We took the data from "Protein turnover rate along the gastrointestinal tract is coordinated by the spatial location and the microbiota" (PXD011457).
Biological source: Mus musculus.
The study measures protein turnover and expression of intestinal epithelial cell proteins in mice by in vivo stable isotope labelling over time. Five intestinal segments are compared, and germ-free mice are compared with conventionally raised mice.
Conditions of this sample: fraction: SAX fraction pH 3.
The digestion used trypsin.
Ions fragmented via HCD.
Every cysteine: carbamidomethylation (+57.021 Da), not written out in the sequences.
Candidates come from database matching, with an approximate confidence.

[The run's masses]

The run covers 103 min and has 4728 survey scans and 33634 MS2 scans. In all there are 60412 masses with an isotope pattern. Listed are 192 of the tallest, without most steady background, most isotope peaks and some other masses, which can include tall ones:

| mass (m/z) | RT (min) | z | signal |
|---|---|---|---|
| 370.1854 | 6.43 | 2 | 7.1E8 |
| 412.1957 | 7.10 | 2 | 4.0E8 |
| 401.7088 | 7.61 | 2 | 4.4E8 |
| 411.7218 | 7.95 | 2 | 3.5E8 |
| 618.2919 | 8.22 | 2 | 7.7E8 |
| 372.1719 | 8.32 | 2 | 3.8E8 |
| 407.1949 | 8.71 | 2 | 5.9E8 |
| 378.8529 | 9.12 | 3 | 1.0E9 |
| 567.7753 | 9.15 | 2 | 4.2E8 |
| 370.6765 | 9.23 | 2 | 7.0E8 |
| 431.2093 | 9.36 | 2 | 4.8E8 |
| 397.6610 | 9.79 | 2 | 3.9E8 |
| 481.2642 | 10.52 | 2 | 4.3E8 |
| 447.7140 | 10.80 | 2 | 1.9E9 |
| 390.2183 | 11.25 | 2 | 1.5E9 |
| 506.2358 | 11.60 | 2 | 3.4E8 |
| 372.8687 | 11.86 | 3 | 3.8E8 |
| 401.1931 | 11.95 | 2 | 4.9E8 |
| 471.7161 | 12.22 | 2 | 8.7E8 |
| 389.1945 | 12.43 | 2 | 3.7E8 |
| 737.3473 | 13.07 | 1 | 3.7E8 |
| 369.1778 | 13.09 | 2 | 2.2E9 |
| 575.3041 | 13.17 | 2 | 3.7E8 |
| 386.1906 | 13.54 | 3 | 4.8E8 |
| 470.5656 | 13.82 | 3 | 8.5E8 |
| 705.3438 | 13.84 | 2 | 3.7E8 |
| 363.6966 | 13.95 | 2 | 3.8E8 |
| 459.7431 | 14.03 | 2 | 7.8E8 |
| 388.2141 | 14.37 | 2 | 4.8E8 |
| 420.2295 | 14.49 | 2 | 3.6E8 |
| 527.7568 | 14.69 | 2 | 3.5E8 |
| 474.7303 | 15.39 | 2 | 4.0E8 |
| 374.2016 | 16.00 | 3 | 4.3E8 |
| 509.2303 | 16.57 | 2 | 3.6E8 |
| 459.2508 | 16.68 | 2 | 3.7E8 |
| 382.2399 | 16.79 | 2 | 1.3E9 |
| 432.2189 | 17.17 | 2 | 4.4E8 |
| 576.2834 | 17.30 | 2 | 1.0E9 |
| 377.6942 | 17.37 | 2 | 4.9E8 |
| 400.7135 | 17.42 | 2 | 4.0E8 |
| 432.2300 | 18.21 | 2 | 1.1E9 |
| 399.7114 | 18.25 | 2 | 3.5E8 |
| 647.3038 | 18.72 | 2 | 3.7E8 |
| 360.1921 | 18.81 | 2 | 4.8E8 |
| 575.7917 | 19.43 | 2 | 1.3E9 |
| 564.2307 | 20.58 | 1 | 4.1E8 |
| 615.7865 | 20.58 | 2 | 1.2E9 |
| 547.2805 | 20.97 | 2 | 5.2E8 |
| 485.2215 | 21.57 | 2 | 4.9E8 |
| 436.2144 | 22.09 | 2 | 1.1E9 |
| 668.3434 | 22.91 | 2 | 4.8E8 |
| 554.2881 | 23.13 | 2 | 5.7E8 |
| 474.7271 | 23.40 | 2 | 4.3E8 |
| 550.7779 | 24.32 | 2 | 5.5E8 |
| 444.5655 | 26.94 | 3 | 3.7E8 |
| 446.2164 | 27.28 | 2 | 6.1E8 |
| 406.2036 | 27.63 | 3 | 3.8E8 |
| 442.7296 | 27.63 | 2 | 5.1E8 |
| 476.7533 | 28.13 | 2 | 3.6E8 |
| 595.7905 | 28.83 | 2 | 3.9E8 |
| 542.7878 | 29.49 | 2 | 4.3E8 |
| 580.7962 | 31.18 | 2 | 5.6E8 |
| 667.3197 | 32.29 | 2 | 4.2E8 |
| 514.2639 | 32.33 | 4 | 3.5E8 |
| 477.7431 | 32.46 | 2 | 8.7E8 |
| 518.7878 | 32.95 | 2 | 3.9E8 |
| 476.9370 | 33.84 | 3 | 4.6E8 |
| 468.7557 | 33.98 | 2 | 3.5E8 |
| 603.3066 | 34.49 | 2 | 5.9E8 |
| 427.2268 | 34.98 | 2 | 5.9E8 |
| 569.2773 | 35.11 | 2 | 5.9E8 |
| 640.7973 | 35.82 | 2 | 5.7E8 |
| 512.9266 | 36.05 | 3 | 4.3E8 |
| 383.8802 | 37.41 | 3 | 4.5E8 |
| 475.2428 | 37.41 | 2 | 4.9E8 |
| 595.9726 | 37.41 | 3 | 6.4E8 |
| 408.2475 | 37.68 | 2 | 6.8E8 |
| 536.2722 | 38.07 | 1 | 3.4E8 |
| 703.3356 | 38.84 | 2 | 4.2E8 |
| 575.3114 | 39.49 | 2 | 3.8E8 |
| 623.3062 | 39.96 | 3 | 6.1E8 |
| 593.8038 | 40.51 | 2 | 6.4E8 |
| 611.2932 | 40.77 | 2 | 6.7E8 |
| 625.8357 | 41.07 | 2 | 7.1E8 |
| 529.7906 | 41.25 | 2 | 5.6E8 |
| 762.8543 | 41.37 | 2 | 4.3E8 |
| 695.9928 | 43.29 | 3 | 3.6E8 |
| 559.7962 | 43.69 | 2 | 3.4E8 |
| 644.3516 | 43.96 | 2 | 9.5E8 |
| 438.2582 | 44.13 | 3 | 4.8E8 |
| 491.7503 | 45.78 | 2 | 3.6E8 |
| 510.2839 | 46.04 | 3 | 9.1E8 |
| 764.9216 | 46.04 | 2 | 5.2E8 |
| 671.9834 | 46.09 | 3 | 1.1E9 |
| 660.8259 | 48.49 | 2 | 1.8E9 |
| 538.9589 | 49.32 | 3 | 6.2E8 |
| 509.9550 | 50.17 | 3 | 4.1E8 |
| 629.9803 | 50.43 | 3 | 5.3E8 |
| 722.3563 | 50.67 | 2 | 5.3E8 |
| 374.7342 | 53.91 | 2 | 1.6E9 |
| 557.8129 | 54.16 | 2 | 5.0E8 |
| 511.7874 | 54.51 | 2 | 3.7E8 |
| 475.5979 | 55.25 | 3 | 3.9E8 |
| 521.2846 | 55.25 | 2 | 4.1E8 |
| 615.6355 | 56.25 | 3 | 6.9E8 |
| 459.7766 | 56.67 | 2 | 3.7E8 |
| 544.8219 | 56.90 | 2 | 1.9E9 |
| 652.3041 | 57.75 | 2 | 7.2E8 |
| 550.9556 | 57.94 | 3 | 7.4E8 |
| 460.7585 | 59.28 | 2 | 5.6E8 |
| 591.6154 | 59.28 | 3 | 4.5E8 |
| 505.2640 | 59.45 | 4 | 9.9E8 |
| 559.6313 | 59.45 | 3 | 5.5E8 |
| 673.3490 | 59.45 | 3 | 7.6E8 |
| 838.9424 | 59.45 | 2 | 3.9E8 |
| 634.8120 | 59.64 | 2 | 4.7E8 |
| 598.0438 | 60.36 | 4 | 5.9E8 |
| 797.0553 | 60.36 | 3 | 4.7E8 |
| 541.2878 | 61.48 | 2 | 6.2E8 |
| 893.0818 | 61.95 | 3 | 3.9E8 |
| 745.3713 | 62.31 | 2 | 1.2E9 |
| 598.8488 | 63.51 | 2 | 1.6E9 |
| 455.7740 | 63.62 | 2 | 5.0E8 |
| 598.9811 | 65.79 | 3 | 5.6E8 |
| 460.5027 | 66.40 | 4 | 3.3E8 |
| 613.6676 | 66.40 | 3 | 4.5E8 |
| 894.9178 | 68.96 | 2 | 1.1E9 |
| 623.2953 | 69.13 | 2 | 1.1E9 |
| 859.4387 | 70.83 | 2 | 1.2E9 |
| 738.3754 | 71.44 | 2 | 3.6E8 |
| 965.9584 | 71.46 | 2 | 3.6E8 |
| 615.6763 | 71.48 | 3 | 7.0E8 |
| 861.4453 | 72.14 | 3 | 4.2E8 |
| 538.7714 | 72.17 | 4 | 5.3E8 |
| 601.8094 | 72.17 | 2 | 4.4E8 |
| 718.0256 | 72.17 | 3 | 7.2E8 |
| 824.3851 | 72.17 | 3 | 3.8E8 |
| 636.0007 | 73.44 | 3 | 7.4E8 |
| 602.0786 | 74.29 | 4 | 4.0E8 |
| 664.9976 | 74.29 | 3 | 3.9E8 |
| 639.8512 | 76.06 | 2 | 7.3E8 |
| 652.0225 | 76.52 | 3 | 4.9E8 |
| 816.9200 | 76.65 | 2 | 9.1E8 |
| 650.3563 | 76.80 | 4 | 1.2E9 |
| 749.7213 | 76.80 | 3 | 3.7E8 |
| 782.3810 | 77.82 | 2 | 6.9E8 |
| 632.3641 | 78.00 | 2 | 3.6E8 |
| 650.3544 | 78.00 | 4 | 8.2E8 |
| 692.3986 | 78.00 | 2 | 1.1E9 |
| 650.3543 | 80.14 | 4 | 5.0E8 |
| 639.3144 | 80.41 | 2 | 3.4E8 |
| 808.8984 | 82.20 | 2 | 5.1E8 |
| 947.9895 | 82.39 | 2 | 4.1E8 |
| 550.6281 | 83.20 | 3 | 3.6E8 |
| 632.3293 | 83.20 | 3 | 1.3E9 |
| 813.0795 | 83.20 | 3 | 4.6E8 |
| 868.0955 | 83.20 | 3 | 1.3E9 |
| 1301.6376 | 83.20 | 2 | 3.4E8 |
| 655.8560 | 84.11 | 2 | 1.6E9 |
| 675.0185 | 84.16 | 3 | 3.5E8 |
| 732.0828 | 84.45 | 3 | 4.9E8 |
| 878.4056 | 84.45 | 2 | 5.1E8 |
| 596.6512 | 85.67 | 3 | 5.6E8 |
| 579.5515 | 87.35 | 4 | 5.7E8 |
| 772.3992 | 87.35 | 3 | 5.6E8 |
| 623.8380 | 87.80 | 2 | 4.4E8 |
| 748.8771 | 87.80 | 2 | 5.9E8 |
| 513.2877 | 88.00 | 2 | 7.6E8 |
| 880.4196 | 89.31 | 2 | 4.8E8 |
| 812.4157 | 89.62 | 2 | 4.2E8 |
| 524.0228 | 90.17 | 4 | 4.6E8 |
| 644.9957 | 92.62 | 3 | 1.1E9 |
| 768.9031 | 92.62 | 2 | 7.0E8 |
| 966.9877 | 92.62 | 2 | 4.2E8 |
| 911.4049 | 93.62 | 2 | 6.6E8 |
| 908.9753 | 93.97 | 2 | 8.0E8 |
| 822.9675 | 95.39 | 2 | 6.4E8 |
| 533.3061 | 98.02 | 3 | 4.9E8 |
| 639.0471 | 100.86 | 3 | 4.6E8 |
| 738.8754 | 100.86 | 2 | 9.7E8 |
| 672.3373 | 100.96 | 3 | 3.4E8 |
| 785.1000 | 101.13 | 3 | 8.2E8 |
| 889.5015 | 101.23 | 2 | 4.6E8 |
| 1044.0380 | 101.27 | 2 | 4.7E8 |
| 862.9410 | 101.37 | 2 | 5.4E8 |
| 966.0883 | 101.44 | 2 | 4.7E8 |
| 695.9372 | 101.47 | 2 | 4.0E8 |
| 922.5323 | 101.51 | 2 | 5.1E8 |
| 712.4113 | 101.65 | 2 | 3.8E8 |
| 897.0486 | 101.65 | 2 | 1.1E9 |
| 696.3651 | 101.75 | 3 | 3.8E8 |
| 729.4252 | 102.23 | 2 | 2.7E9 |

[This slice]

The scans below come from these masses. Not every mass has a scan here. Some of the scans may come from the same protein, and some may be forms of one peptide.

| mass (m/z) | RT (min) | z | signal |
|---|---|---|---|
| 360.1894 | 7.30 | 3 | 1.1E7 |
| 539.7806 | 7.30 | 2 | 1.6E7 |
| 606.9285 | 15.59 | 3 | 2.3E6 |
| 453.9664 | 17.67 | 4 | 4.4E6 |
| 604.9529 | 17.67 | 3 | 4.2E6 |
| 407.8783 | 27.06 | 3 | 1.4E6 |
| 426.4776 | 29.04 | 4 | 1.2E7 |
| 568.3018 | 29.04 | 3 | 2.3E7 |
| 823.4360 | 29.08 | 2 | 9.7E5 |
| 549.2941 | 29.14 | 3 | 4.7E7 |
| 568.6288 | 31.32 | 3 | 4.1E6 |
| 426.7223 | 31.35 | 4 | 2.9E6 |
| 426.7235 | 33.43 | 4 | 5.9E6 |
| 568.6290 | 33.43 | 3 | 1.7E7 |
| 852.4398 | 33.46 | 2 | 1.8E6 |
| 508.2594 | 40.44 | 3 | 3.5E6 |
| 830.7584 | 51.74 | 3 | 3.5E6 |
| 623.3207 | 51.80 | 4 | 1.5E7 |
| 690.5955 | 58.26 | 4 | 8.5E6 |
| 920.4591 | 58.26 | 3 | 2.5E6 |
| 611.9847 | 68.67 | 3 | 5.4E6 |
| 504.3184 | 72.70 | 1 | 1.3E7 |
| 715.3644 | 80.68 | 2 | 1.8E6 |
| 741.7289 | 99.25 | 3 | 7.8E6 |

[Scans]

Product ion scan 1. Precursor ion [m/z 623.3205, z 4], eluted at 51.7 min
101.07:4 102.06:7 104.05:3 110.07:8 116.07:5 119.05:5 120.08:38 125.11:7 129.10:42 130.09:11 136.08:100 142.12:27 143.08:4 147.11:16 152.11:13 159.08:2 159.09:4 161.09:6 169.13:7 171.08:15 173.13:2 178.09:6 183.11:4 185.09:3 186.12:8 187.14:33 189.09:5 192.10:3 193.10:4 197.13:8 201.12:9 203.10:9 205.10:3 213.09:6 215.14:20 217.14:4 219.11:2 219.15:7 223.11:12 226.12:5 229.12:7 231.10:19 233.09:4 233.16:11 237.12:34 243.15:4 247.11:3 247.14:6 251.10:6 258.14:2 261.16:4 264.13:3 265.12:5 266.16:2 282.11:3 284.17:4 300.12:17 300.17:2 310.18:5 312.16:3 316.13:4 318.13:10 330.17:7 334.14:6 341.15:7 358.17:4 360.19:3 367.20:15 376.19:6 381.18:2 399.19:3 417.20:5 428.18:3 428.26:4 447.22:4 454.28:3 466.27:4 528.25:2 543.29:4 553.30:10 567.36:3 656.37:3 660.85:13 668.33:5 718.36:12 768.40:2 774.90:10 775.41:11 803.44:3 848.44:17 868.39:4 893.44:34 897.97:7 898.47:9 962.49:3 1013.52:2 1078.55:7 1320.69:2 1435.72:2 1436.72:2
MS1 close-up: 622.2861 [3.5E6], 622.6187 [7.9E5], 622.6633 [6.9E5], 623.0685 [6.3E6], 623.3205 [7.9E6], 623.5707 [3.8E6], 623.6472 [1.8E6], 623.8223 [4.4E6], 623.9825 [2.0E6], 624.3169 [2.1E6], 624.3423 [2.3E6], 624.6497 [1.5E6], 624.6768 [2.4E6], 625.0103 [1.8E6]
Top candidate: LTYSTEVFLDGGKGKPQDSVGYK picked at isotope +1
Match confidence: secure, 99%
Source protein: Microsomal triglyceride transfer protein large subunit (Mttp, O08601)
Fragment annotation:
101.07,imm. Q
102.06,imm. E
120.08,imm. F
129.10,y1-H2O
130.09,y1-NH3
136.08,imm. Y
147.11,y1
161.09,internal ST-CO
171.08,internal ST-H2O
186.12,internal GK
187.14,a2
189.09,internal ST
197.13,b2-H2O
201.12,internal EV-CO
203.10,internal TE-CO
213.09,internal TE-H2O
215.14,b2
219.15,internal VF-CO
223.11,internal YS-CO
226.12,internal PQ
229.12,internal EV
231.10,internal TE
233.09,internal YS-H2O
233.16,internal FL-CO
237.12,internal TY-CO
243.15,internal GGK
247.11,internal TY-H2O
247.14,internal VF
251.10,internal YS
261.16,internal FL
265.12,internal TY
300.12,internal STE-H2O
300.17,internal GGKG
310.18,y2
312.16,internal TEV-H2O
318.13,internal STE
330.17,internal TEV
341.15,internal PQD
358.17,internal DGGK
360.19,y10 3+
367.20,y3
376.19,internal EVF
417.20,internal STEV
428.18,internal PQDS
447.22,y8 2+
466.27,y4
553.30,y5
660.85,y13 2+
668.33,y6
718.36,y14 2+
774.90,y15 2+
775.41,y15 2+ isotope
848.44,y16 2+
893.44,y8
897.97,y17 2+
898.47,y17 2+ isotope
962.49,y18 2+
1078.55,y10
1320.69,y13
1435.72,y14
1436.72,y14 isotope

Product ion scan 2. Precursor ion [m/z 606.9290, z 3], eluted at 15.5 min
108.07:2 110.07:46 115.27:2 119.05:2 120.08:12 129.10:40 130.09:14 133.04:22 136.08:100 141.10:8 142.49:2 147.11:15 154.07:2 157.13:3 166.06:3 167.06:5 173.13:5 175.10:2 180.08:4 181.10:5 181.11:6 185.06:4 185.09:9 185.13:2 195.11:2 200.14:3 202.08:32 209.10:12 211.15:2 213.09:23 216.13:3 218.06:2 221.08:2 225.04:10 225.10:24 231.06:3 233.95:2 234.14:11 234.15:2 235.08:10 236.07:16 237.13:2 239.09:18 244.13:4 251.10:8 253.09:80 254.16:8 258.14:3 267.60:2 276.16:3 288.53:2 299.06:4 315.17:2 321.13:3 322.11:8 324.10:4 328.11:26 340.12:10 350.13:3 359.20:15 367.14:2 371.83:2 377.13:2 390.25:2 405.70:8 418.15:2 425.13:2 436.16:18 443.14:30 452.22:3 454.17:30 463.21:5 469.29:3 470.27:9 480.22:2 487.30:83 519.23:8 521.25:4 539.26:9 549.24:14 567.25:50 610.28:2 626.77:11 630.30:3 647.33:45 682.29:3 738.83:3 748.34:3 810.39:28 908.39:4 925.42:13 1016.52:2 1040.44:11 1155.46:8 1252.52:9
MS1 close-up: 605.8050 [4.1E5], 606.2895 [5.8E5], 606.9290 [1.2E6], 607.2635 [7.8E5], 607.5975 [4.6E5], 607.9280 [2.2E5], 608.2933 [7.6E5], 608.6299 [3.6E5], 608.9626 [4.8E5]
Top candidate: DHSNLPDDDYCPRSK
Match confidence: secure, 99%
Source protein: Tyrosine-protein kinase BAZ1B (Baz1b, Q9Z277)
Fragment annotation:
110.07,imm. H
129.10,y1-H2O
130.09,y1-NH3
133.04,imm. C(cam)
136.08,imm. Y
147.11,y1
185.09,internal PD-CO
202.08,internal SN
213.09,internal PD
216.13,y2-H2O
225.10,a2
231.06,internal DD
234.14,y2
235.08,b2-H2O
253.09,b2
254.16,internal PR
315.17,y5-H2O 2+
322.11,b3-H2O
324.10,internal YC
328.11,internal PDD
340.12,b3
390.25,y3
405.70,y6 2+
436.16,b4-H2O
443.14,internal PDDD
452.22,internal HSNL
454.17,b4
463.21,y7 2+
469.29,y4-H2O
470.27,y4-NH3
487.30,y4
539.26,a5
549.24,b5-H2O
567.25,b5
626.77,y10 2+
630.30,y5-NH3
647.33,y5
810.39,y6
908.39,y7-NH3
925.42,y7
1040.44,y8
1155.46,y9
1252.52,y10

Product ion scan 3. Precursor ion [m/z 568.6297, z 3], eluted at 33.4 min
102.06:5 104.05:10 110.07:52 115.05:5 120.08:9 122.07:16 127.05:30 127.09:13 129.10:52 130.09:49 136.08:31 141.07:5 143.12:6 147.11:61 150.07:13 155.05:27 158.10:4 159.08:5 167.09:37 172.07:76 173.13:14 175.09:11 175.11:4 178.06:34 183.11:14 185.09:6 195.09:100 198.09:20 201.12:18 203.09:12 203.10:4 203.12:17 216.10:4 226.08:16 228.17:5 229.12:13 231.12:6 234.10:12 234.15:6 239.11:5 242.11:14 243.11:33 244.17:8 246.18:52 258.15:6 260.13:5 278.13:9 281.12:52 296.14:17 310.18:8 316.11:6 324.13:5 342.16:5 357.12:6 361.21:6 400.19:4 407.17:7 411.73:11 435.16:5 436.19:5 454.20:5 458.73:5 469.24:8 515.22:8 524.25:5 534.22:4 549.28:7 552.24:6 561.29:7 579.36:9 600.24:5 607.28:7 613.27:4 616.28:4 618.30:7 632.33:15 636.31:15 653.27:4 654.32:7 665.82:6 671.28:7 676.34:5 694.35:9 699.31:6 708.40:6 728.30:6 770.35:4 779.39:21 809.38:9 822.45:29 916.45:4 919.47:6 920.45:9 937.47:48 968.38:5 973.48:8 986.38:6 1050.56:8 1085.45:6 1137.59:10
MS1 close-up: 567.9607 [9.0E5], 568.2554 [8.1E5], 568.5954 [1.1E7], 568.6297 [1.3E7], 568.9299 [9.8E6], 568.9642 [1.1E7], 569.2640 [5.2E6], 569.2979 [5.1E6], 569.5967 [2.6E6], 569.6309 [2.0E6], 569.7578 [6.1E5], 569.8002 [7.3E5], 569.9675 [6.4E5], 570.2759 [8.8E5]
Top candidate: GHTTGLSLN[+0.9840]NERLYK
Match confidence: secure, 99%
Source protein: Microsomal triglyceride transfer protein large subunit (Mttp, O08601)
Fragment annotation:
102.06,imm. E
110.07,imm. H
129.10,y1-H2O
130.09,y1-NH3
136.08,imm. Y
147.11,y1
167.09,a2
195.09,b2
242.11,internal TTG-H2O
258.15,internal GLS
260.13,internal TTG
278.13,b3-H2O
296.14,b3
310.18,y2
400.19,internal NER
411.73,y6 2+
436.19,b5-H2O
454.20,b5
469.24,y7 2+
515.22,internal N[+0.9840]NER
549.28,b6-H2O
579.36,y4
636.31,b7-H2O
654.32,b7
708.40,y5
779.39,b14 2+
822.45,y6
919.47,y7-H2O
920.45,y7-NH3
937.47,y7
1050.56,y8
1137.59,y9

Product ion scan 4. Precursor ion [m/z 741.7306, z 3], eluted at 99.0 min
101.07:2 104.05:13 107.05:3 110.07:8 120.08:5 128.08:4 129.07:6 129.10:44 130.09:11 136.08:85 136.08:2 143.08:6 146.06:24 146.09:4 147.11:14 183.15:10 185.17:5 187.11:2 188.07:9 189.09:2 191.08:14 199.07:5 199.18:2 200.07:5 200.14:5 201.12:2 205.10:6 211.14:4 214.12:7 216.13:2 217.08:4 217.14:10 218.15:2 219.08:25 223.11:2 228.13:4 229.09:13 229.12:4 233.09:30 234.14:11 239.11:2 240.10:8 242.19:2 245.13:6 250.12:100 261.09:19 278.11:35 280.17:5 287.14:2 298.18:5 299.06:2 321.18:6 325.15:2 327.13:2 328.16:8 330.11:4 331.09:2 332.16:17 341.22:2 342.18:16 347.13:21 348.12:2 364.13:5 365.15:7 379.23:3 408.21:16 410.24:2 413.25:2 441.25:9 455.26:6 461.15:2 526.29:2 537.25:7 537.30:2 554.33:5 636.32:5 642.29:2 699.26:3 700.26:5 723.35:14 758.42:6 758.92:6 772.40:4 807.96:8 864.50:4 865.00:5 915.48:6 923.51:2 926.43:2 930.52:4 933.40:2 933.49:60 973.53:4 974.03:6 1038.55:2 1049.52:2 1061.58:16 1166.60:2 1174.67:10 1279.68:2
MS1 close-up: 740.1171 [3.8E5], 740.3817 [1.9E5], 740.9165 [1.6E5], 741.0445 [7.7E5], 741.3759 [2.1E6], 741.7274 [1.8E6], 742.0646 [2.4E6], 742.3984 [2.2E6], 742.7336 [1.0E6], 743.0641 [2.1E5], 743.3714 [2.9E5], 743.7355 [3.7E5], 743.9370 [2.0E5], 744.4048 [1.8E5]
Top candidate: NYSMIVNNLLKPISVESSSK
Match confidence: secure, 99%
Source protein: Calcyclin-binding protein (Cacybp, Q9CXW3)
Fragment annotation:
104.05,imm. M
129.10,y1-H2O
130.09,y1-NH3
136.08,imm. Y
147.11,y1
183.15,internal PI-CO
187.11,internal SV
189.09,internal ES-CO
199.07,internal ES-H2O
200.14,internal NL-CO
201.12,internal IS
211.14,internal PI
214.12,internal VN
216.13,y2-H2O
217.08,internal ES
217.14,internal MI-CO
219.08,internal SM
228.13,internal NL
229.09,internal NN
229.12,internal VE
234.14,y2
242.19,internal LK
245.13,internal MI
250.12,a2
261.09,b2-NH3
278.11,b2
280.17,internal PIS-H2O
298.18,internal PIS
321.18,y3
328.16,internal VNN
332.16,internal SMI
341.22,internal NLL
342.18,internal NNL
347.13,b3-H2O
348.12,b3-NH3
365.15,b3
408.21,y4
441.25,internal IVNN
455.26,internal NNLL
526.29,internal PISVE
537.25,y5
636.32,y6
723.35,y7
758.42,y14 2+
758.92,y14 2+ isotope
807.96,y15 2+
864.50,y16 2+
865.00,y16 2+ isotope
915.48,y9-H2O
933.49,y9
973.53,y18 2+
974.03,y18 2+ isotope
1049.52,b9
1061.58,y10
1174.67,y11

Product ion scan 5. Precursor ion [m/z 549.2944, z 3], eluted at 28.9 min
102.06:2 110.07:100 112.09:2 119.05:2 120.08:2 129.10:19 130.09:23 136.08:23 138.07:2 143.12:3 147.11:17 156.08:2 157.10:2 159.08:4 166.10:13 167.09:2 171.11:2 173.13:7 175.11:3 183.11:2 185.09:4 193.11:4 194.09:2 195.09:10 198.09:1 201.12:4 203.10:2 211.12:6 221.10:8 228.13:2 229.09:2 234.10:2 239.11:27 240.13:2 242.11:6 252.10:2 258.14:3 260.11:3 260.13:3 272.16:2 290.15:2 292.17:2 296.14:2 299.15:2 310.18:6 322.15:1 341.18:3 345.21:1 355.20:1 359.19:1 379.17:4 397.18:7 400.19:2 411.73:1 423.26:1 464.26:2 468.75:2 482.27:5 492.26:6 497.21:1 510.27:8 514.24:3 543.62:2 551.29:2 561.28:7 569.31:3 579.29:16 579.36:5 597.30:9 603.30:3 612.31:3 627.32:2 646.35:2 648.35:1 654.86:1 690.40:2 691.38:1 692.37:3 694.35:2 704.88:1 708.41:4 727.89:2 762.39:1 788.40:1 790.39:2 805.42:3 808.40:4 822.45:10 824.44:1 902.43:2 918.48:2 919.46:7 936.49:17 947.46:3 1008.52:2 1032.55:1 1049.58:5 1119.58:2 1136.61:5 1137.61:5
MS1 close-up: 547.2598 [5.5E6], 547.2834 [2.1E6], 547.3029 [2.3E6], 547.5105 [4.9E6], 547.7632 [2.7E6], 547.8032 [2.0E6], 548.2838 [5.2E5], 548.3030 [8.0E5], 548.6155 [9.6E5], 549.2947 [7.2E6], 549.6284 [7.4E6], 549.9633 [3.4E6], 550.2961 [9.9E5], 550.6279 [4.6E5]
Against scan 3, the neutral mass is about 58.01 Da lighter. Shared peaks include scan 3's y1, y2, y4, y5, y6 and y6 2+.
Top candidate: HTTGLSLNNERLYK
Match confidence: secure, 99%
Source protein: Microsomal triglyceride transfer protein large subunit (Mttp, O08601)
Fragment annotation:
102.06,imm. E
110.07,imm. H
112.09,imm. R-NH3
129.10,y1-H2O
130.09,y1-NH3
136.08,imm. Y
143.12,internal GL-CO
147.11,y1
159.08,internal TG
171.11,internal GL
173.13,internal LS-CO
175.11,internal TT-CO
183.11,internal LS-H2O
185.09,internal TT-H2O
201.12,internal LS
203.10,internal TT
211.12,a2
221.10,b2-H2O
228.13,internal LN
229.09,internal NN
239.11,b2
240.13,internal GLS-H2O
242.11,internal TTG-H2O
258.14,internal GLS
260.13,internal TTG
272.16,internal TGL
290.15,b6-H2O 2+
292.17,y2-H2O
299.15,b6 2+
310.18,y2
322.15,b3-H2O
359.19,internal TGLS
379.17,b4-H2O
397.18,b4
400.19,internal NER
411.73,y6 2+
423.26,y3
468.75,y7 2+
482.27,a5
492.26,b5-H2O
510.27,b5
514.24,internal NNER
543.62,p-NH3 3+
569.31,a6
579.29,b6-H2O
579.36,y4
597.30,b6
603.30,b11-H2O 2+
612.31,b11 2+
690.40,y5-H2O
691.38,y5-NH3
692.37,b7-H2O
708.41,y5
805.42,y6-NH3
822.45,y6
918.48,y7-H2O
919.46,y7-NH3
936.49,y7
1032.55,y8-NH3
1049.58,y8
1119.58,y9-NH3
1136.61,y9
1137.61,y9 isotope

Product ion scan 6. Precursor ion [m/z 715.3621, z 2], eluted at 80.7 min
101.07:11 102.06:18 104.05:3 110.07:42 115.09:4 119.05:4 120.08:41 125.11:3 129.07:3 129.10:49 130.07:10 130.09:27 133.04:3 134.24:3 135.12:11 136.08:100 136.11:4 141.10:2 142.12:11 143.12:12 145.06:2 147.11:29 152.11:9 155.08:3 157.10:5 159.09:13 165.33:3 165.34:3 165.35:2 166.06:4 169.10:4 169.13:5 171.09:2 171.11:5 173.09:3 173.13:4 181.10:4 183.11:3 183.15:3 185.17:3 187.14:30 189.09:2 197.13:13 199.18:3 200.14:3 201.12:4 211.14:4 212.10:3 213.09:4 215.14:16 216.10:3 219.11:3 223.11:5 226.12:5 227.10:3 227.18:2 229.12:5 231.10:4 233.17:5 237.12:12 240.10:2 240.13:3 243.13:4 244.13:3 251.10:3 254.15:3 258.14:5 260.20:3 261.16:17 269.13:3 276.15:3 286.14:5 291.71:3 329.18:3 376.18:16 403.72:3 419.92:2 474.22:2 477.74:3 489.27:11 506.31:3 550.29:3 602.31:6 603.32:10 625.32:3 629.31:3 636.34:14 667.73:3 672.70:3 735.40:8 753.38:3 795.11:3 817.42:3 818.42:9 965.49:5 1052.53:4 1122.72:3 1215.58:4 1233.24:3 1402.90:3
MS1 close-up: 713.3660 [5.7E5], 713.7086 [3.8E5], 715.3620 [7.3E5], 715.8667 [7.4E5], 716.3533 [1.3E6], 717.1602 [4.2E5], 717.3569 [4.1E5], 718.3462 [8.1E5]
Top candidate: LTYSTEVFLDGGK
Match confidence: secure, 99%
Source protein: Microsomal triglyceride transfer protein large subunit (Mttp, O08601)
Fragment annotation:
102.06,imm. E
120.08,imm. F
129.10,y1-H2O
130.09,y1-NH3
136.08,imm. Y
147.11,y1
187.14,a2
189.09,internal ST
197.13,b2-H2O
201.12,internal EV-CO
213.09,internal TE-H2O
215.14,b2
223.11,internal YS-CO
229.12,internal EV
231.10,internal TE
244.13,y3-NH3
251.10,internal YS
261.16,y3
286.14,internal LDG
376.18,y4
489.27,y5
636.34,y6
735.40,y7
965.49,y9
1052.53,y10
1215.58,y11

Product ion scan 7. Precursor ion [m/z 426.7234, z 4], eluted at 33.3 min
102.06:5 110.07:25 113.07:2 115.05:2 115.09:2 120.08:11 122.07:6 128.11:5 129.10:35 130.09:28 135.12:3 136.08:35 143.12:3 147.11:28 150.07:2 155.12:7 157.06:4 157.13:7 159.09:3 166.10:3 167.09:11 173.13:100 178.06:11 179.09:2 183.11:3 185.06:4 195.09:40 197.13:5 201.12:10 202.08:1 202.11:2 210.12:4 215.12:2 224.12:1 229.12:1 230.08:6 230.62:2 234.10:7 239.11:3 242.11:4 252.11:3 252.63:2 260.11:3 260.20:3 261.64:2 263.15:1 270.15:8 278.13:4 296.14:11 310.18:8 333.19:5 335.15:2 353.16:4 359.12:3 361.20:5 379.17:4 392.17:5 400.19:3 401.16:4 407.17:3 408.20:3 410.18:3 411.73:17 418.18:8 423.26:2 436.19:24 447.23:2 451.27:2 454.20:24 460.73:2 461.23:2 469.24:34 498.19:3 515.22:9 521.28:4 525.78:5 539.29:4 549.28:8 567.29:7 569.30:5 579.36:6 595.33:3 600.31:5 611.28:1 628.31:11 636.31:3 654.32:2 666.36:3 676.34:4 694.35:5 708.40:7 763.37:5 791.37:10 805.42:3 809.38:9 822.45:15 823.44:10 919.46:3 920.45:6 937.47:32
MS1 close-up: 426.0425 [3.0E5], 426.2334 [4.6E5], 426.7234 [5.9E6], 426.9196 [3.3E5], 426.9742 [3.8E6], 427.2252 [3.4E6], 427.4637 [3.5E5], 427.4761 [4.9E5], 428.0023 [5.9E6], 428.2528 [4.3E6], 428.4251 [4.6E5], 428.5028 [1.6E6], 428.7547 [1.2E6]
Same neutral mass as scan 3, at another charge and at about the same time. The peaks in common include scan 3's y1, y2, y4, y5, y6, y6 2+, y7 and y7 2+.
Top candidate: GHTTGLSLN[+0.9840]NERLYK
Match confidence: secure, 98%
Source protein: Microsomal triglyceride transfer protein large subunit (Mttp, O08601)
Fragment annotation:
102.06,imm. E
110.07,imm. H
129.10,y1-H2O
130.09,y1-NH3
136.08,imm. Y
147.11,y1
167.09,a2
173.13,internal LS-CO
183.11,internal LS-H2O
195.09,b2
201.12,internal LS
202.08,internal N[+0.9840]N-CO
229.12,internal LN[+0.9840]
230.08,internal N[+0.9840]N
239.11,internal HT
278.13,b3-H2O
296.14,b3
310.18,y2
359.12,internal N[+0.9840]NE
379.17,b4-H2O
400.19,internal NER
411.73,y6 2+
423.26,y3
436.19,b5-H2O
454.20,b5
460.73,y7-NH3 2+
461.23,y7-NH3 2+ isotope
469.24,y7 2+
515.22,internal N[+0.9840]NER
525.78,y8 2+
539.29,a6
549.28,b6-H2O
567.29,b6
569.30,y9 2+
579.36,y4
636.31,b7-H2O
654.32,b7
708.40,y5
805.42,y6-NH3
822.45,y6
919.46,y7-H2O
920.45,y7-NH3
937.47,y7

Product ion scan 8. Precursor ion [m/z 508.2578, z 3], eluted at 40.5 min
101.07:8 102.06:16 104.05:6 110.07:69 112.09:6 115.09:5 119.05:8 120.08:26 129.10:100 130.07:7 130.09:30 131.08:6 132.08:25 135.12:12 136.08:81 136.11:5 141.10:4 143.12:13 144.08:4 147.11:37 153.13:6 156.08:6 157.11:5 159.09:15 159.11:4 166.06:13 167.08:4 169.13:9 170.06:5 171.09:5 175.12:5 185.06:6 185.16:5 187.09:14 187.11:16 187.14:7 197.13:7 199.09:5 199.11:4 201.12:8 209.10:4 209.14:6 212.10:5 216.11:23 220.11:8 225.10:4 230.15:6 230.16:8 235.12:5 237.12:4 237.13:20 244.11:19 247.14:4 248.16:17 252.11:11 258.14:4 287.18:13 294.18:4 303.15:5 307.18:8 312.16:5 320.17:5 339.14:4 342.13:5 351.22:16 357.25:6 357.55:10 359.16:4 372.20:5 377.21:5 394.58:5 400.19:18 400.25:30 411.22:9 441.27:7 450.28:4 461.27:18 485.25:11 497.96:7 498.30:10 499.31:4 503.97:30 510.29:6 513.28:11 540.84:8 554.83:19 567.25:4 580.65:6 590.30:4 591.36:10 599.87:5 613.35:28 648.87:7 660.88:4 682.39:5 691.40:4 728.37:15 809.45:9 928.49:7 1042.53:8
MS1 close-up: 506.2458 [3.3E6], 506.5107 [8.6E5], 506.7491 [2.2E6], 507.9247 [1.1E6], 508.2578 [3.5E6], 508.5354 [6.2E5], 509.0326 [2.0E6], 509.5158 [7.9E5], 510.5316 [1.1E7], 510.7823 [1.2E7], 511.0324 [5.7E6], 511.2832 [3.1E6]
Top candidate: GWVHNSIDYRFK picked at isotope +1
Match confidence: secure, 99%
Source protein: Tyrosine-protein kinase BAZ1B (Baz1b, Q9Z277)
Fragment annotation:
110.07,imm. H
112.09,imm. R-NH3
120.08,imm. F
129.10,y1-H2O
130.09,y1-NH3
136.08,imm. Y
147.11,y1
159.09,imm. W
216.11,a2
244.11,b2
294.18,y2
307.18,y4 2+
339.14,internal HNS
450.28,y3
590.30,y9 2+
613.35,y4
728.37,y5
928.49,y7
1042.53,y8

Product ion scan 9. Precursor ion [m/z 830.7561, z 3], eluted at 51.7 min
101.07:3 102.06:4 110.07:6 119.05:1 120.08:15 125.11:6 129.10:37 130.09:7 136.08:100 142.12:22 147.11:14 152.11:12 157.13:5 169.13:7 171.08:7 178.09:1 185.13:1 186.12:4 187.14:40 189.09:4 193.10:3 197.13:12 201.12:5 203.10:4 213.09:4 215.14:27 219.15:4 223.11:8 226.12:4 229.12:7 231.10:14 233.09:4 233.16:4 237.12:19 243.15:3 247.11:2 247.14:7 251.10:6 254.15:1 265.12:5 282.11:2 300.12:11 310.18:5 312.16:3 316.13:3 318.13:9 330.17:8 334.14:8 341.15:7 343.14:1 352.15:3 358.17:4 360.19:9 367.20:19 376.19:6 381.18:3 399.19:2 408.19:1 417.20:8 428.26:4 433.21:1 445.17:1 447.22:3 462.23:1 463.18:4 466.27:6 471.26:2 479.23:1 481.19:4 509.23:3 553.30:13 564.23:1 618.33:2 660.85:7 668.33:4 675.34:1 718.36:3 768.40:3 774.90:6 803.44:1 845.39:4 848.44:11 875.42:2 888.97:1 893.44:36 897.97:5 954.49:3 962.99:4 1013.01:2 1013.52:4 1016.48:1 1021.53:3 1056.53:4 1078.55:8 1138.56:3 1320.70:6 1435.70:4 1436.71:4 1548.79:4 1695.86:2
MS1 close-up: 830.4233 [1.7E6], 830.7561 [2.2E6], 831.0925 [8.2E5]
Top candidate: LTYSTEVFLDGGKGKPQDSVGYK picked at isotope +1
Match confidence: secure, 99%
Source protein: Microsomal triglyceride transfer protein large subunit (Mttp, O08601)
Fragment annotation:
101.07,imm. Q
102.06,imm. E
120.08,imm. F
129.10,y1-H2O
130.09,y1-NH3
136.08,imm. Y
147.11,y1
171.08,internal ST-H2O
186.12,internal GK
187.14,a2
189.09,internal ST
197.13,b2-H2O
201.12,internal EV-CO
203.10,internal TE-CO
213.09,internal TE-H2O
215.14,b2
219.15,internal VF-CO
223.11,internal YS-CO
226.12,internal PQ
229.12,internal EV
231.10,internal TE
233.09,internal YS-H2O
237.12,internal TY-CO
243.15,internal GGK
247.11,internal TY-H2O
247.14,internal VF
251.10,internal YS
265.12,internal TY
300.12,internal STE-H2O
310.18,y2
312.16,internal TEV-H2O
318.13,internal STE
330.17,internal TEV
334.14,internal TYS-H2O
341.15,internal PQD
352.15,internal TYS
358.17,internal DGGK
360.19,b3-H2O
367.20,y3
376.19,internal EVF
417.20,internal STEV
433.21,internal FLDG
447.22,y8 2+
466.27,y4
481.19,internal YSTE
553.30,y5
660.85,y13 2+
668.33,y6
718.36,y14 2+
774.90,y15 2+
848.44,y16 2+
875.42,y8-H2O
888.97,y17-H2O 2+
893.44,y8
897.97,y17 2+
1013.01,y19 2+
1013.52,y19 2+ isotope
1021.53,y9
1056.53,y20 2+
1078.55,y10
1320.70,y13
1435.70,y14
1436.71,y14 isotope
1548.79,y15
1695.86,y16

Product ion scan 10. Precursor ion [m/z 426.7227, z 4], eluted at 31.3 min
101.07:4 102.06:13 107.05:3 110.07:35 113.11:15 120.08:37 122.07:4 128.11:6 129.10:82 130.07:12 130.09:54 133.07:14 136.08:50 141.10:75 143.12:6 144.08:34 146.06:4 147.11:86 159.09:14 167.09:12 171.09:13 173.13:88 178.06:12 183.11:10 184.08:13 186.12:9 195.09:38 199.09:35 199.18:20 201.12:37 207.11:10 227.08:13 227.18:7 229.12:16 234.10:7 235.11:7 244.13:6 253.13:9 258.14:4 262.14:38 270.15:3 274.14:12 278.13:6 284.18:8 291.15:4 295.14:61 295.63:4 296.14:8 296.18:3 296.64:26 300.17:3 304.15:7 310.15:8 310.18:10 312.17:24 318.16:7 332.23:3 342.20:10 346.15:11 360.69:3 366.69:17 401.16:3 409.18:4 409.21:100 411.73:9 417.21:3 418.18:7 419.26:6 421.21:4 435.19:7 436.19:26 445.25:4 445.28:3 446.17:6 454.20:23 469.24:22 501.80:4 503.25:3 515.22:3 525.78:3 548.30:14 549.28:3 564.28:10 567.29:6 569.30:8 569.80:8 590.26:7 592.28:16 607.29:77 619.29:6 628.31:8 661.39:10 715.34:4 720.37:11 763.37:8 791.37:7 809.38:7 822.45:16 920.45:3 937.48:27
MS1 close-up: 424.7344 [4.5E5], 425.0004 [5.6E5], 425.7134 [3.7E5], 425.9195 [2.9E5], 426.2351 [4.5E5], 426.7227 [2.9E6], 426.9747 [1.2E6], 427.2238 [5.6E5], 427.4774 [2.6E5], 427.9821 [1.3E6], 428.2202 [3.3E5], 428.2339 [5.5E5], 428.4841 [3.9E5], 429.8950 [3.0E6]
The same precursor as scan 7, but 2 min earlier. The peaks in common include that scan's y1, y2, y6, y6 2+, y7, y7 2+, y8 2+ and y9 2+.
Top candidate: GHTTGLSLN[+0.9840]NERLYK
Match confidence: secure, 99%
Source protein: Microsomal triglyceride transfer protein large subunit (Mttp, O08601)
Fragment annotation:
102.06,imm. E
110.07,imm. H
129.10,y1-H2O
130.09,y1-NH3
136.08,imm. Y
147.11,y1
167.09,a2
195.09,b2
258.14,internal GLS
278.13,b3-H2O
296.14,b3
310.18,y2
411.73,y6 2+
436.19,b5-H2O
454.20,b5
469.24,y7 2+
515.22,internal N[+0.9840]NER
525.78,y8 2+
549.28,b6-H2O
567.29,b6
569.30,y9 2+
569.80,y9 2+ isotope
822.45,y6
920.45,y7-NH3
937.48,y7

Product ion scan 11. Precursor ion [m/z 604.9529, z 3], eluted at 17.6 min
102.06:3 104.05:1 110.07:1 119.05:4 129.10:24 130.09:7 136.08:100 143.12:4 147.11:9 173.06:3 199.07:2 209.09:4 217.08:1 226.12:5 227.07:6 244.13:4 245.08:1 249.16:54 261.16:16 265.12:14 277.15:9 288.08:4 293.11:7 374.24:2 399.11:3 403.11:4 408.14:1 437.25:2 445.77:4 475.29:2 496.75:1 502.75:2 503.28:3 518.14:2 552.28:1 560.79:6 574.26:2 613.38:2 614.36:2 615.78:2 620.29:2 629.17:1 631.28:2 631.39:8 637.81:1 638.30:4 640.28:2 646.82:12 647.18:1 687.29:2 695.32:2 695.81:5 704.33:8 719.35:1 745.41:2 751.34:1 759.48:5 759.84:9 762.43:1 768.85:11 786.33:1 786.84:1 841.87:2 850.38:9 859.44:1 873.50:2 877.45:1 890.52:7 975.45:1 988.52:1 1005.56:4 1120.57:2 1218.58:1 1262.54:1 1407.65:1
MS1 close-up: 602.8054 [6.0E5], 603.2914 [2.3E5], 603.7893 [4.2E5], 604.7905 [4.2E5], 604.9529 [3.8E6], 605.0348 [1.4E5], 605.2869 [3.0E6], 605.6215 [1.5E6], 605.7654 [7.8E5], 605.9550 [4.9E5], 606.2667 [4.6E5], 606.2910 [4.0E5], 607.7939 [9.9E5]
Top candidate: IYEDGDDDMKRTINK
Match confidence: secure, 99%
Source protein: Calcyclin-binding protein (Cacybp, Q9CXW3)
Fragment annotation:
102.06,imm. E
104.05,imm. M
129.10,y1-H2O
130.09,y1-NH3
136.08,imm. Y
147.11,y1
173.06,internal DG
217.08,internal ED-CO
227.07,internal ED-H2O
244.13,y2-NH3
245.08,internal ED
249.16,a2
261.16,y2
265.12,internal YE-CO
277.15,b2
288.08,internal DGD
293.11,internal YE
374.24,y3
403.11,internal DGDD
408.14,internal YED
437.25,y7-NH3 2+
445.77,y7 2+
475.29,y4
503.28,y8 2+
552.28,y9-NH3 2+
560.79,y9 2+
613.38,y5-H2O
614.36,y5-NH3
631.39,y5
637.81,y11-H2O 2+
638.30,y11-NH3 2+
646.82,y11 2+
695.32,y12-H2O 2+
704.33,y12 2+
759.48,y6
759.84,y13-H2O 2+
768.85,y13 2+
841.87,y14-NH3 2+
850.38,y14 2+
873.50,y7-NH3
890.52,y7
988.52,y8-NH3
1005.56,y8
1120.57,y9
1218.58,y10-NH3
1407.65,y12

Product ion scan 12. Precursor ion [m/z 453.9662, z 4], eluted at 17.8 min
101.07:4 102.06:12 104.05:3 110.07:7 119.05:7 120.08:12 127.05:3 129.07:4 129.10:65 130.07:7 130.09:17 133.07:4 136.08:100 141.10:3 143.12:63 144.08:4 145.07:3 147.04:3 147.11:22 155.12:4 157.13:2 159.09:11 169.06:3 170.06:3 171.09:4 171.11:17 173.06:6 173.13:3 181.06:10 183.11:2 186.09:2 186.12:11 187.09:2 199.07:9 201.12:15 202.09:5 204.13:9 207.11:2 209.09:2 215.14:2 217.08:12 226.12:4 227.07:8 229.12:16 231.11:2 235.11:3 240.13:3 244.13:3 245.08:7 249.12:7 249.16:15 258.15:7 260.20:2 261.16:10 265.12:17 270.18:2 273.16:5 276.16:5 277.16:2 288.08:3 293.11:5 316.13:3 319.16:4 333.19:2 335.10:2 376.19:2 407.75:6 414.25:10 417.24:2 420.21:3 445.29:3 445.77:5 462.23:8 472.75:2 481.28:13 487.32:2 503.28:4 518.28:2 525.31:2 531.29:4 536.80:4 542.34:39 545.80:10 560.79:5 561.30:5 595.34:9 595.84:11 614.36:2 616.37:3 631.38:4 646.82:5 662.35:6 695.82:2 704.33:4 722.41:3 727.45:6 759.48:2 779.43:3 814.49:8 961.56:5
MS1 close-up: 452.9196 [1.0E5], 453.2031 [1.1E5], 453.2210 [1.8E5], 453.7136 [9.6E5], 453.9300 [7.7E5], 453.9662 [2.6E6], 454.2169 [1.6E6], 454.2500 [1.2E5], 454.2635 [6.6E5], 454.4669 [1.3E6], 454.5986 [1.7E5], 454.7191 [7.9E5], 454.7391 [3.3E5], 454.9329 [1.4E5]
The same neutral mass as scan 11, in a different charge state and at about the same time. The peaks in common include that scan's y2, y5, y6, y7 2+, y8 2+, y9 2+, y11 2+ and y12 2+.
Top candidate: IYEDGDDDMKRTINK
Match confidence: secure, 99%
Source protein: Calcyclin-binding protein (Cacybp, Q9CXW3)
Fragment annotation:
102.06,imm. E
104.05,imm. M
129.10,y1-H2O
130.09,y1-NH3
136.08,imm. Y
147.11,y1
244.13,y2-NH3
249.16,a2
261.16,y2
277.16,b2
288.08,internal DGD
445.77,y7 2+
503.28,y8 2+
560.79,y9 2+
561.30,y9 2+ isotope
614.36,y5-NH3
631.38,y5
646.82,y11 2+
695.82,y12-NH3 2+
704.33,y12 2+
759.48,y6
Likely co-fragmented peptide: GIVEFSGKPAARK [z=3] - b2 171.11, b3 270.18, y4 445.29, y5 542.34, y7 727.45, y8 814.49, y9 961.56

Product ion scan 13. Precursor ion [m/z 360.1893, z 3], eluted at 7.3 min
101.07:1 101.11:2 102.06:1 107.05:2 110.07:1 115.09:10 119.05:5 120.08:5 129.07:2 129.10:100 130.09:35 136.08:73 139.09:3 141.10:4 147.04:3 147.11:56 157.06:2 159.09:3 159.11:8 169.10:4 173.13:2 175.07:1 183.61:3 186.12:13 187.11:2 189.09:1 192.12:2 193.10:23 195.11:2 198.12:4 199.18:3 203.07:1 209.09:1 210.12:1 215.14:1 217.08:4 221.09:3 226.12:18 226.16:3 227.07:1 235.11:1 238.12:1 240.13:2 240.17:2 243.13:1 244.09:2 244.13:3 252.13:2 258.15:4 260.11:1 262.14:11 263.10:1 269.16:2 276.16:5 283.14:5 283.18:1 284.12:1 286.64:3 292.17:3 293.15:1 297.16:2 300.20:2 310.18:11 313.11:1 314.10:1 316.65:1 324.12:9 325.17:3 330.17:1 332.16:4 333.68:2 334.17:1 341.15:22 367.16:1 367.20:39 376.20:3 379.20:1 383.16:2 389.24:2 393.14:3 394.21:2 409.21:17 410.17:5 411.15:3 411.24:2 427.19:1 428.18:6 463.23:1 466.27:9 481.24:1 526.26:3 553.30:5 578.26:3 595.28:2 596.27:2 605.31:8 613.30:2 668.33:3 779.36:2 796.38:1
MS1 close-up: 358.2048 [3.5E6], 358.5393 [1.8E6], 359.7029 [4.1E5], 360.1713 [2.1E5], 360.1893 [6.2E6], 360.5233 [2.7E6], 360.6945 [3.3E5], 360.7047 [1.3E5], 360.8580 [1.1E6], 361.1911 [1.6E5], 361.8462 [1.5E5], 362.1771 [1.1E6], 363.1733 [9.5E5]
Top candidate: GKPQDSVGYK
Match confidence: secure, 99%
Source protein: Microsomal triglyceride transfer protein large subunit (Mttp, O08601)
Fragment annotation:
101.07,imm. Q
101.11,imm. K
129.10,y1-H2O
130.09,y1-NH3
136.08,imm. Y
147.11,y1
159.11,internal SV-CO
169.10,b2-NH3
175.07,internal DS-CO
186.12,b2
187.11,internal SV
193.10,internal GY-CO
198.12,internal PQ-CO
203.07,internal DS
221.09,internal GY
226.12,internal PQ
226.16,internal KP
244.09,internal QD
244.13,internal SVG
283.18,b3
292.17,y2-H2O
293.15,y2-NH3
310.18,y2
341.15,internal PQD
367.20,y3
394.21,b4-NH3
411.24,b4
428.18,internal PQDS
466.27,y4
526.26,b5
553.30,y5
595.28,b6-H2O
596.27,b6-NH3
613.30,b6
668.33,y6
779.36,y7-NH3
796.38,y7

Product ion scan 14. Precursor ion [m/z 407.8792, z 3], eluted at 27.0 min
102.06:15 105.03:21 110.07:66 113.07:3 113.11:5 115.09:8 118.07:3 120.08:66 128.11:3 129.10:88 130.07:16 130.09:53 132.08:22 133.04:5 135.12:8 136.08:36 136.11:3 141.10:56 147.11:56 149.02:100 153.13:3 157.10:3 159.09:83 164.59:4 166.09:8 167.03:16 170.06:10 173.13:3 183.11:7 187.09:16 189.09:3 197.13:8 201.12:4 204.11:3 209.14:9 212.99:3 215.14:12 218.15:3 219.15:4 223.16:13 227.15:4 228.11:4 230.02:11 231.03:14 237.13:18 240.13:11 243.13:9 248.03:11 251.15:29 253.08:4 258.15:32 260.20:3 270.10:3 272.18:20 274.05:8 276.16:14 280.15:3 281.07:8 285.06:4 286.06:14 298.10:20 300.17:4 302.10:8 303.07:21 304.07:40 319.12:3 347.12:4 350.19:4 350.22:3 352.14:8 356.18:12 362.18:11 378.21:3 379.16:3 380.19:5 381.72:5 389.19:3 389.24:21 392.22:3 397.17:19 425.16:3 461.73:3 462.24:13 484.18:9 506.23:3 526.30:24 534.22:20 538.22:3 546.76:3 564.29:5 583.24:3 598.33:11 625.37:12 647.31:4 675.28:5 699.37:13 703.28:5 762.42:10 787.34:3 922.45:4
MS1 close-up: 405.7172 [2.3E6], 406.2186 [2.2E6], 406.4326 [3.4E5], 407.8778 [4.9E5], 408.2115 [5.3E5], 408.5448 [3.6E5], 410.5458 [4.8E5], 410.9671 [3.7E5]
Top candidate: LWCHVHLEK
Match confidence: secure, 98%
Source protein: Tyrosine-protein kinase BAZ1B (Baz1b, Q9Z277)
Fragment annotation:
102.06,imm. E
110.07,imm. H
129.10,y1-H2O
130.07,y2-NH3 2+
130.09,y1-NH3
133.04,imm. C(cam)
147.11,y1
159.09,imm. W
258.15,y2-H2O
272.18,a2
276.16,y2
300.17,b2
350.22,internal VHL
362.18,internal HLE-H2O
380.19,internal HLE
381.72,y6 2+
389.24,y3
397.17,internal CHV
461.73,y7 2+
484.18,internal WCH
526.30,y4
534.22,internal CHVH
583.24,internal WCHV
625.37,y5
762.42,y6
922.45,y7

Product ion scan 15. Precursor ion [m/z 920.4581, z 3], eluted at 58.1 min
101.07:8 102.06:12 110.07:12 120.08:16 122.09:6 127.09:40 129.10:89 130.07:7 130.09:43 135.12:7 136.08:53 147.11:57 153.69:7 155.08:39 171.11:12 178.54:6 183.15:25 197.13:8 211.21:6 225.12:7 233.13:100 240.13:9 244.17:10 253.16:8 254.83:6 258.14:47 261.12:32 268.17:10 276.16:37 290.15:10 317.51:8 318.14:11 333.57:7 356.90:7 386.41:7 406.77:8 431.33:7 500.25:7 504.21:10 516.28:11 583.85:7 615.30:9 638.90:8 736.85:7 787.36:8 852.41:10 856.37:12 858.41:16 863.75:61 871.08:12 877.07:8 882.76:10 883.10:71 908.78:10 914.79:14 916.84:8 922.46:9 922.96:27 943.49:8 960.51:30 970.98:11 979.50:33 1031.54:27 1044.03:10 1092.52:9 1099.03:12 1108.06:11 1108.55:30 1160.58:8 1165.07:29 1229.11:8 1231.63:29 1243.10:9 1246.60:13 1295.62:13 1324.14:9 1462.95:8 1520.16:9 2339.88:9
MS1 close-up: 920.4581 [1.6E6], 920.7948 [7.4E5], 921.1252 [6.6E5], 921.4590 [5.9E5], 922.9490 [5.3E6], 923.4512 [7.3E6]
Top candidate: LGPYNEELRAQQEAEAAQRLSEEK
Match confidence: probable, 90%
Source protein: Tubulin-folding cofactor B (Tbcb, Q9D1E6)
Fragment annotation:
101.07,imm. Q
102.06,imm. E
129.10,y1-H2O
130.09,y1-NH3
136.08,imm. Y
147.11,y1
171.11,b2
258.14,y2-H2O
268.17,b3
276.16,y2
318.14,internal GPY
504.21,internal PYNE
516.28,y9 2+
863.75,y22 3+
914.79,p-NH3 3+
922.46,y16 2+
943.49,y8-NH3
960.51,y8
1031.54,y9
1099.03,y19-H2O 2+
1108.06,y19 2+
1160.58,y10
1165.07,y20 2+
1231.63,y11
1246.60,y21 2+

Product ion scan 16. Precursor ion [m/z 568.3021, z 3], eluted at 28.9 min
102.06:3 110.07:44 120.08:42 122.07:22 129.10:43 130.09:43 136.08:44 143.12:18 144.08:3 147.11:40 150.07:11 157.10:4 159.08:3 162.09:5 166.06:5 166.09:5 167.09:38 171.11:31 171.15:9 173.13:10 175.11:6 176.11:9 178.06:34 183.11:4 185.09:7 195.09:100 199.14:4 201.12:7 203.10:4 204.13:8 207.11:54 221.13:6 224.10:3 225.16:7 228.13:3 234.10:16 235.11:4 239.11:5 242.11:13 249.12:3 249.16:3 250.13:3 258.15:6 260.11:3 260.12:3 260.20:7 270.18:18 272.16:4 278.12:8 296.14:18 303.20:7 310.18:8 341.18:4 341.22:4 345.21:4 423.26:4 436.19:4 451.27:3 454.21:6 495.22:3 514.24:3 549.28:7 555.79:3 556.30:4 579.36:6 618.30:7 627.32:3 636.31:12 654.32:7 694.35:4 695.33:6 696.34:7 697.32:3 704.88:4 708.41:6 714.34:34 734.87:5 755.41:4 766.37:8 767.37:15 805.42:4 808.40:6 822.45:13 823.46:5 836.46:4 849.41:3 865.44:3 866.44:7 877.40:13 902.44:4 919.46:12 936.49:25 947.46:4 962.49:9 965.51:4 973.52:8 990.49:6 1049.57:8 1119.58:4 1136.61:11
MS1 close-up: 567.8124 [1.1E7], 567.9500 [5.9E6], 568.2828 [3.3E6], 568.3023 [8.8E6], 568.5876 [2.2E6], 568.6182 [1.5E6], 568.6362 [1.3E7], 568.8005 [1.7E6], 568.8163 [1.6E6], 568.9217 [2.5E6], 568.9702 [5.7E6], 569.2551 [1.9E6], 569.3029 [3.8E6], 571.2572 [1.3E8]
Against scan 10, the neutral mass is about 0.98 Da lighter. Shared peaks include that scan's b2, b3, b5, y1, y2 and y6. Shifted by that mass: scan 10's y7 to 936.49.
Top candidate: GHTTGLSLNNERLYK
Match confidence: secure, 99%
Source protein: Microsomal triglyceride transfer protein large subunit (Mttp, O08601)
Fragment annotation:
102.06,imm. E
110.07,imm. H
129.10,y1-H2O
130.09,y1-NH3
136.08,imm. Y
143.12,internal GL-CO
147.11,y1
159.08,internal TG
167.09,a2
171.11,internal GL
173.13,internal LS-CO
175.11,internal TT-CO
183.11,internal LS-H2O
185.09,internal TT-H2O
195.09,b2
201.12,internal LS
203.10,internal TT
228.13,internal LN
239.11,internal HT
242.11,internal TTG-H2O
258.15,internal GLS
260.12,internal TTG
272.16,internal TGL
278.12,b3-H2O
296.14,b3
310.18,y2
423.26,y3
436.19,b5-H2O
454.21,b5
514.24,internal NNER
549.28,b6-H2O
579.36,y4
636.31,b7-H2O
654.32,b7
708.41,y5
805.42,y6-NH3
822.45,y6
919.46,y7-NH3
936.49,y7
1049.57,y8
1119.58,y9-NH3
1136.61,y9

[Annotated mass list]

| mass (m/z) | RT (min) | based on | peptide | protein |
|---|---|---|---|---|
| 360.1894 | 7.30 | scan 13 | GKPQDSVGYK | Mttp |
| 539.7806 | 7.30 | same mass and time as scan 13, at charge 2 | GKPQDSVGYK | Mttp |
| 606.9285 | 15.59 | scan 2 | DHSNLPDDDYCPRSK | Baz1b |
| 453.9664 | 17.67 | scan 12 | IYEDGDDDMKRTINK | Cacybp |
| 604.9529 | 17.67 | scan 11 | IYEDGDDDMKRTINK | Cacybp |
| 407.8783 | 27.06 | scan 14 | LWCHVHLEK | Baz1b |
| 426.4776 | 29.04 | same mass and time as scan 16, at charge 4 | GHTTGLSLNNERLYK | Mttp |
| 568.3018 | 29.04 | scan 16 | GHTTGLSLNNERLYK | Mttp |
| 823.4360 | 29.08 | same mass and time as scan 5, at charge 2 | HTTGLSLNNERLYK | Mttp |
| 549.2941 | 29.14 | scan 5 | HTTGLSLNNERLYK | Mttp |
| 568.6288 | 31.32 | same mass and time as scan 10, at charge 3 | GHTTGLSLN[+0.9840]NERLYK | Mttp |
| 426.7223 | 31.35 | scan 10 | GHTTGLSLN[+0.9840]NERLYK | Mttp |
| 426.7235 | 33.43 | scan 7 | GHTTGLSLN[+0.9840]NERLYK | Mttp |
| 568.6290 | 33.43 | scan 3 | GHTTGLSLN[+0.9840]NERLYK | Mttp |
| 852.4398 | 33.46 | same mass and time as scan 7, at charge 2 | GHTTGLSLN[+0.9840]NERLYK | Mttp |
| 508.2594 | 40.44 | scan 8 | GWVHNSIDYRFK picked at isotope +1 | Baz1b |
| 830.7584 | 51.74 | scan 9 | LTYSTEVFLDGGKGKPQDSVGYK picked at isotope +1 | Mttp |
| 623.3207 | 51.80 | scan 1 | LTYSTEVFLDGGKGKPQDSVGYK picked at isotope +1 | Mttp |
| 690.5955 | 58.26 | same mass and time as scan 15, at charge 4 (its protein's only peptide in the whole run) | LGPYNEELRAQQEAEAAQRLSEEK | Tbcb (rests on one peptide) |
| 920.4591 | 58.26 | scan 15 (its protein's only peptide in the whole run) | LGPYNEELRAQQEAEAAQRLSEEK | Tbcb (rests on one peptide) |
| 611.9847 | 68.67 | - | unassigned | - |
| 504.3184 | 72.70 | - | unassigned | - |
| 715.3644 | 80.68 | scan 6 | LTYSTEVFLDGGK | Mttp |
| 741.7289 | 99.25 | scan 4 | NYSMIVNNLLKPISVESSSK | Cacybp |

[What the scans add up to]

- Scans 1, 3, 5, 6, 7, 9, 10, 13 and 16: 5 peptides of Microsomal triglyceride transfer protein large subunit (Mttp, O08601). These scans cover residues 21-58 of its 894 residues.
- Scans 2, 8 and 14: 3 peptides of Tyrosine-protein kinase BAZ1B (Baz1b, Q9Z277). These scans cover residues 336-344, 928-939 and 944-958 of its 1479 residues.
- Scans 4, 11 and 12: 2 peptides of Calcyclin-binding protein (Cacybp, Q9CXW3). These scans cover residues 125-144 and 199-213 of its 229 residues.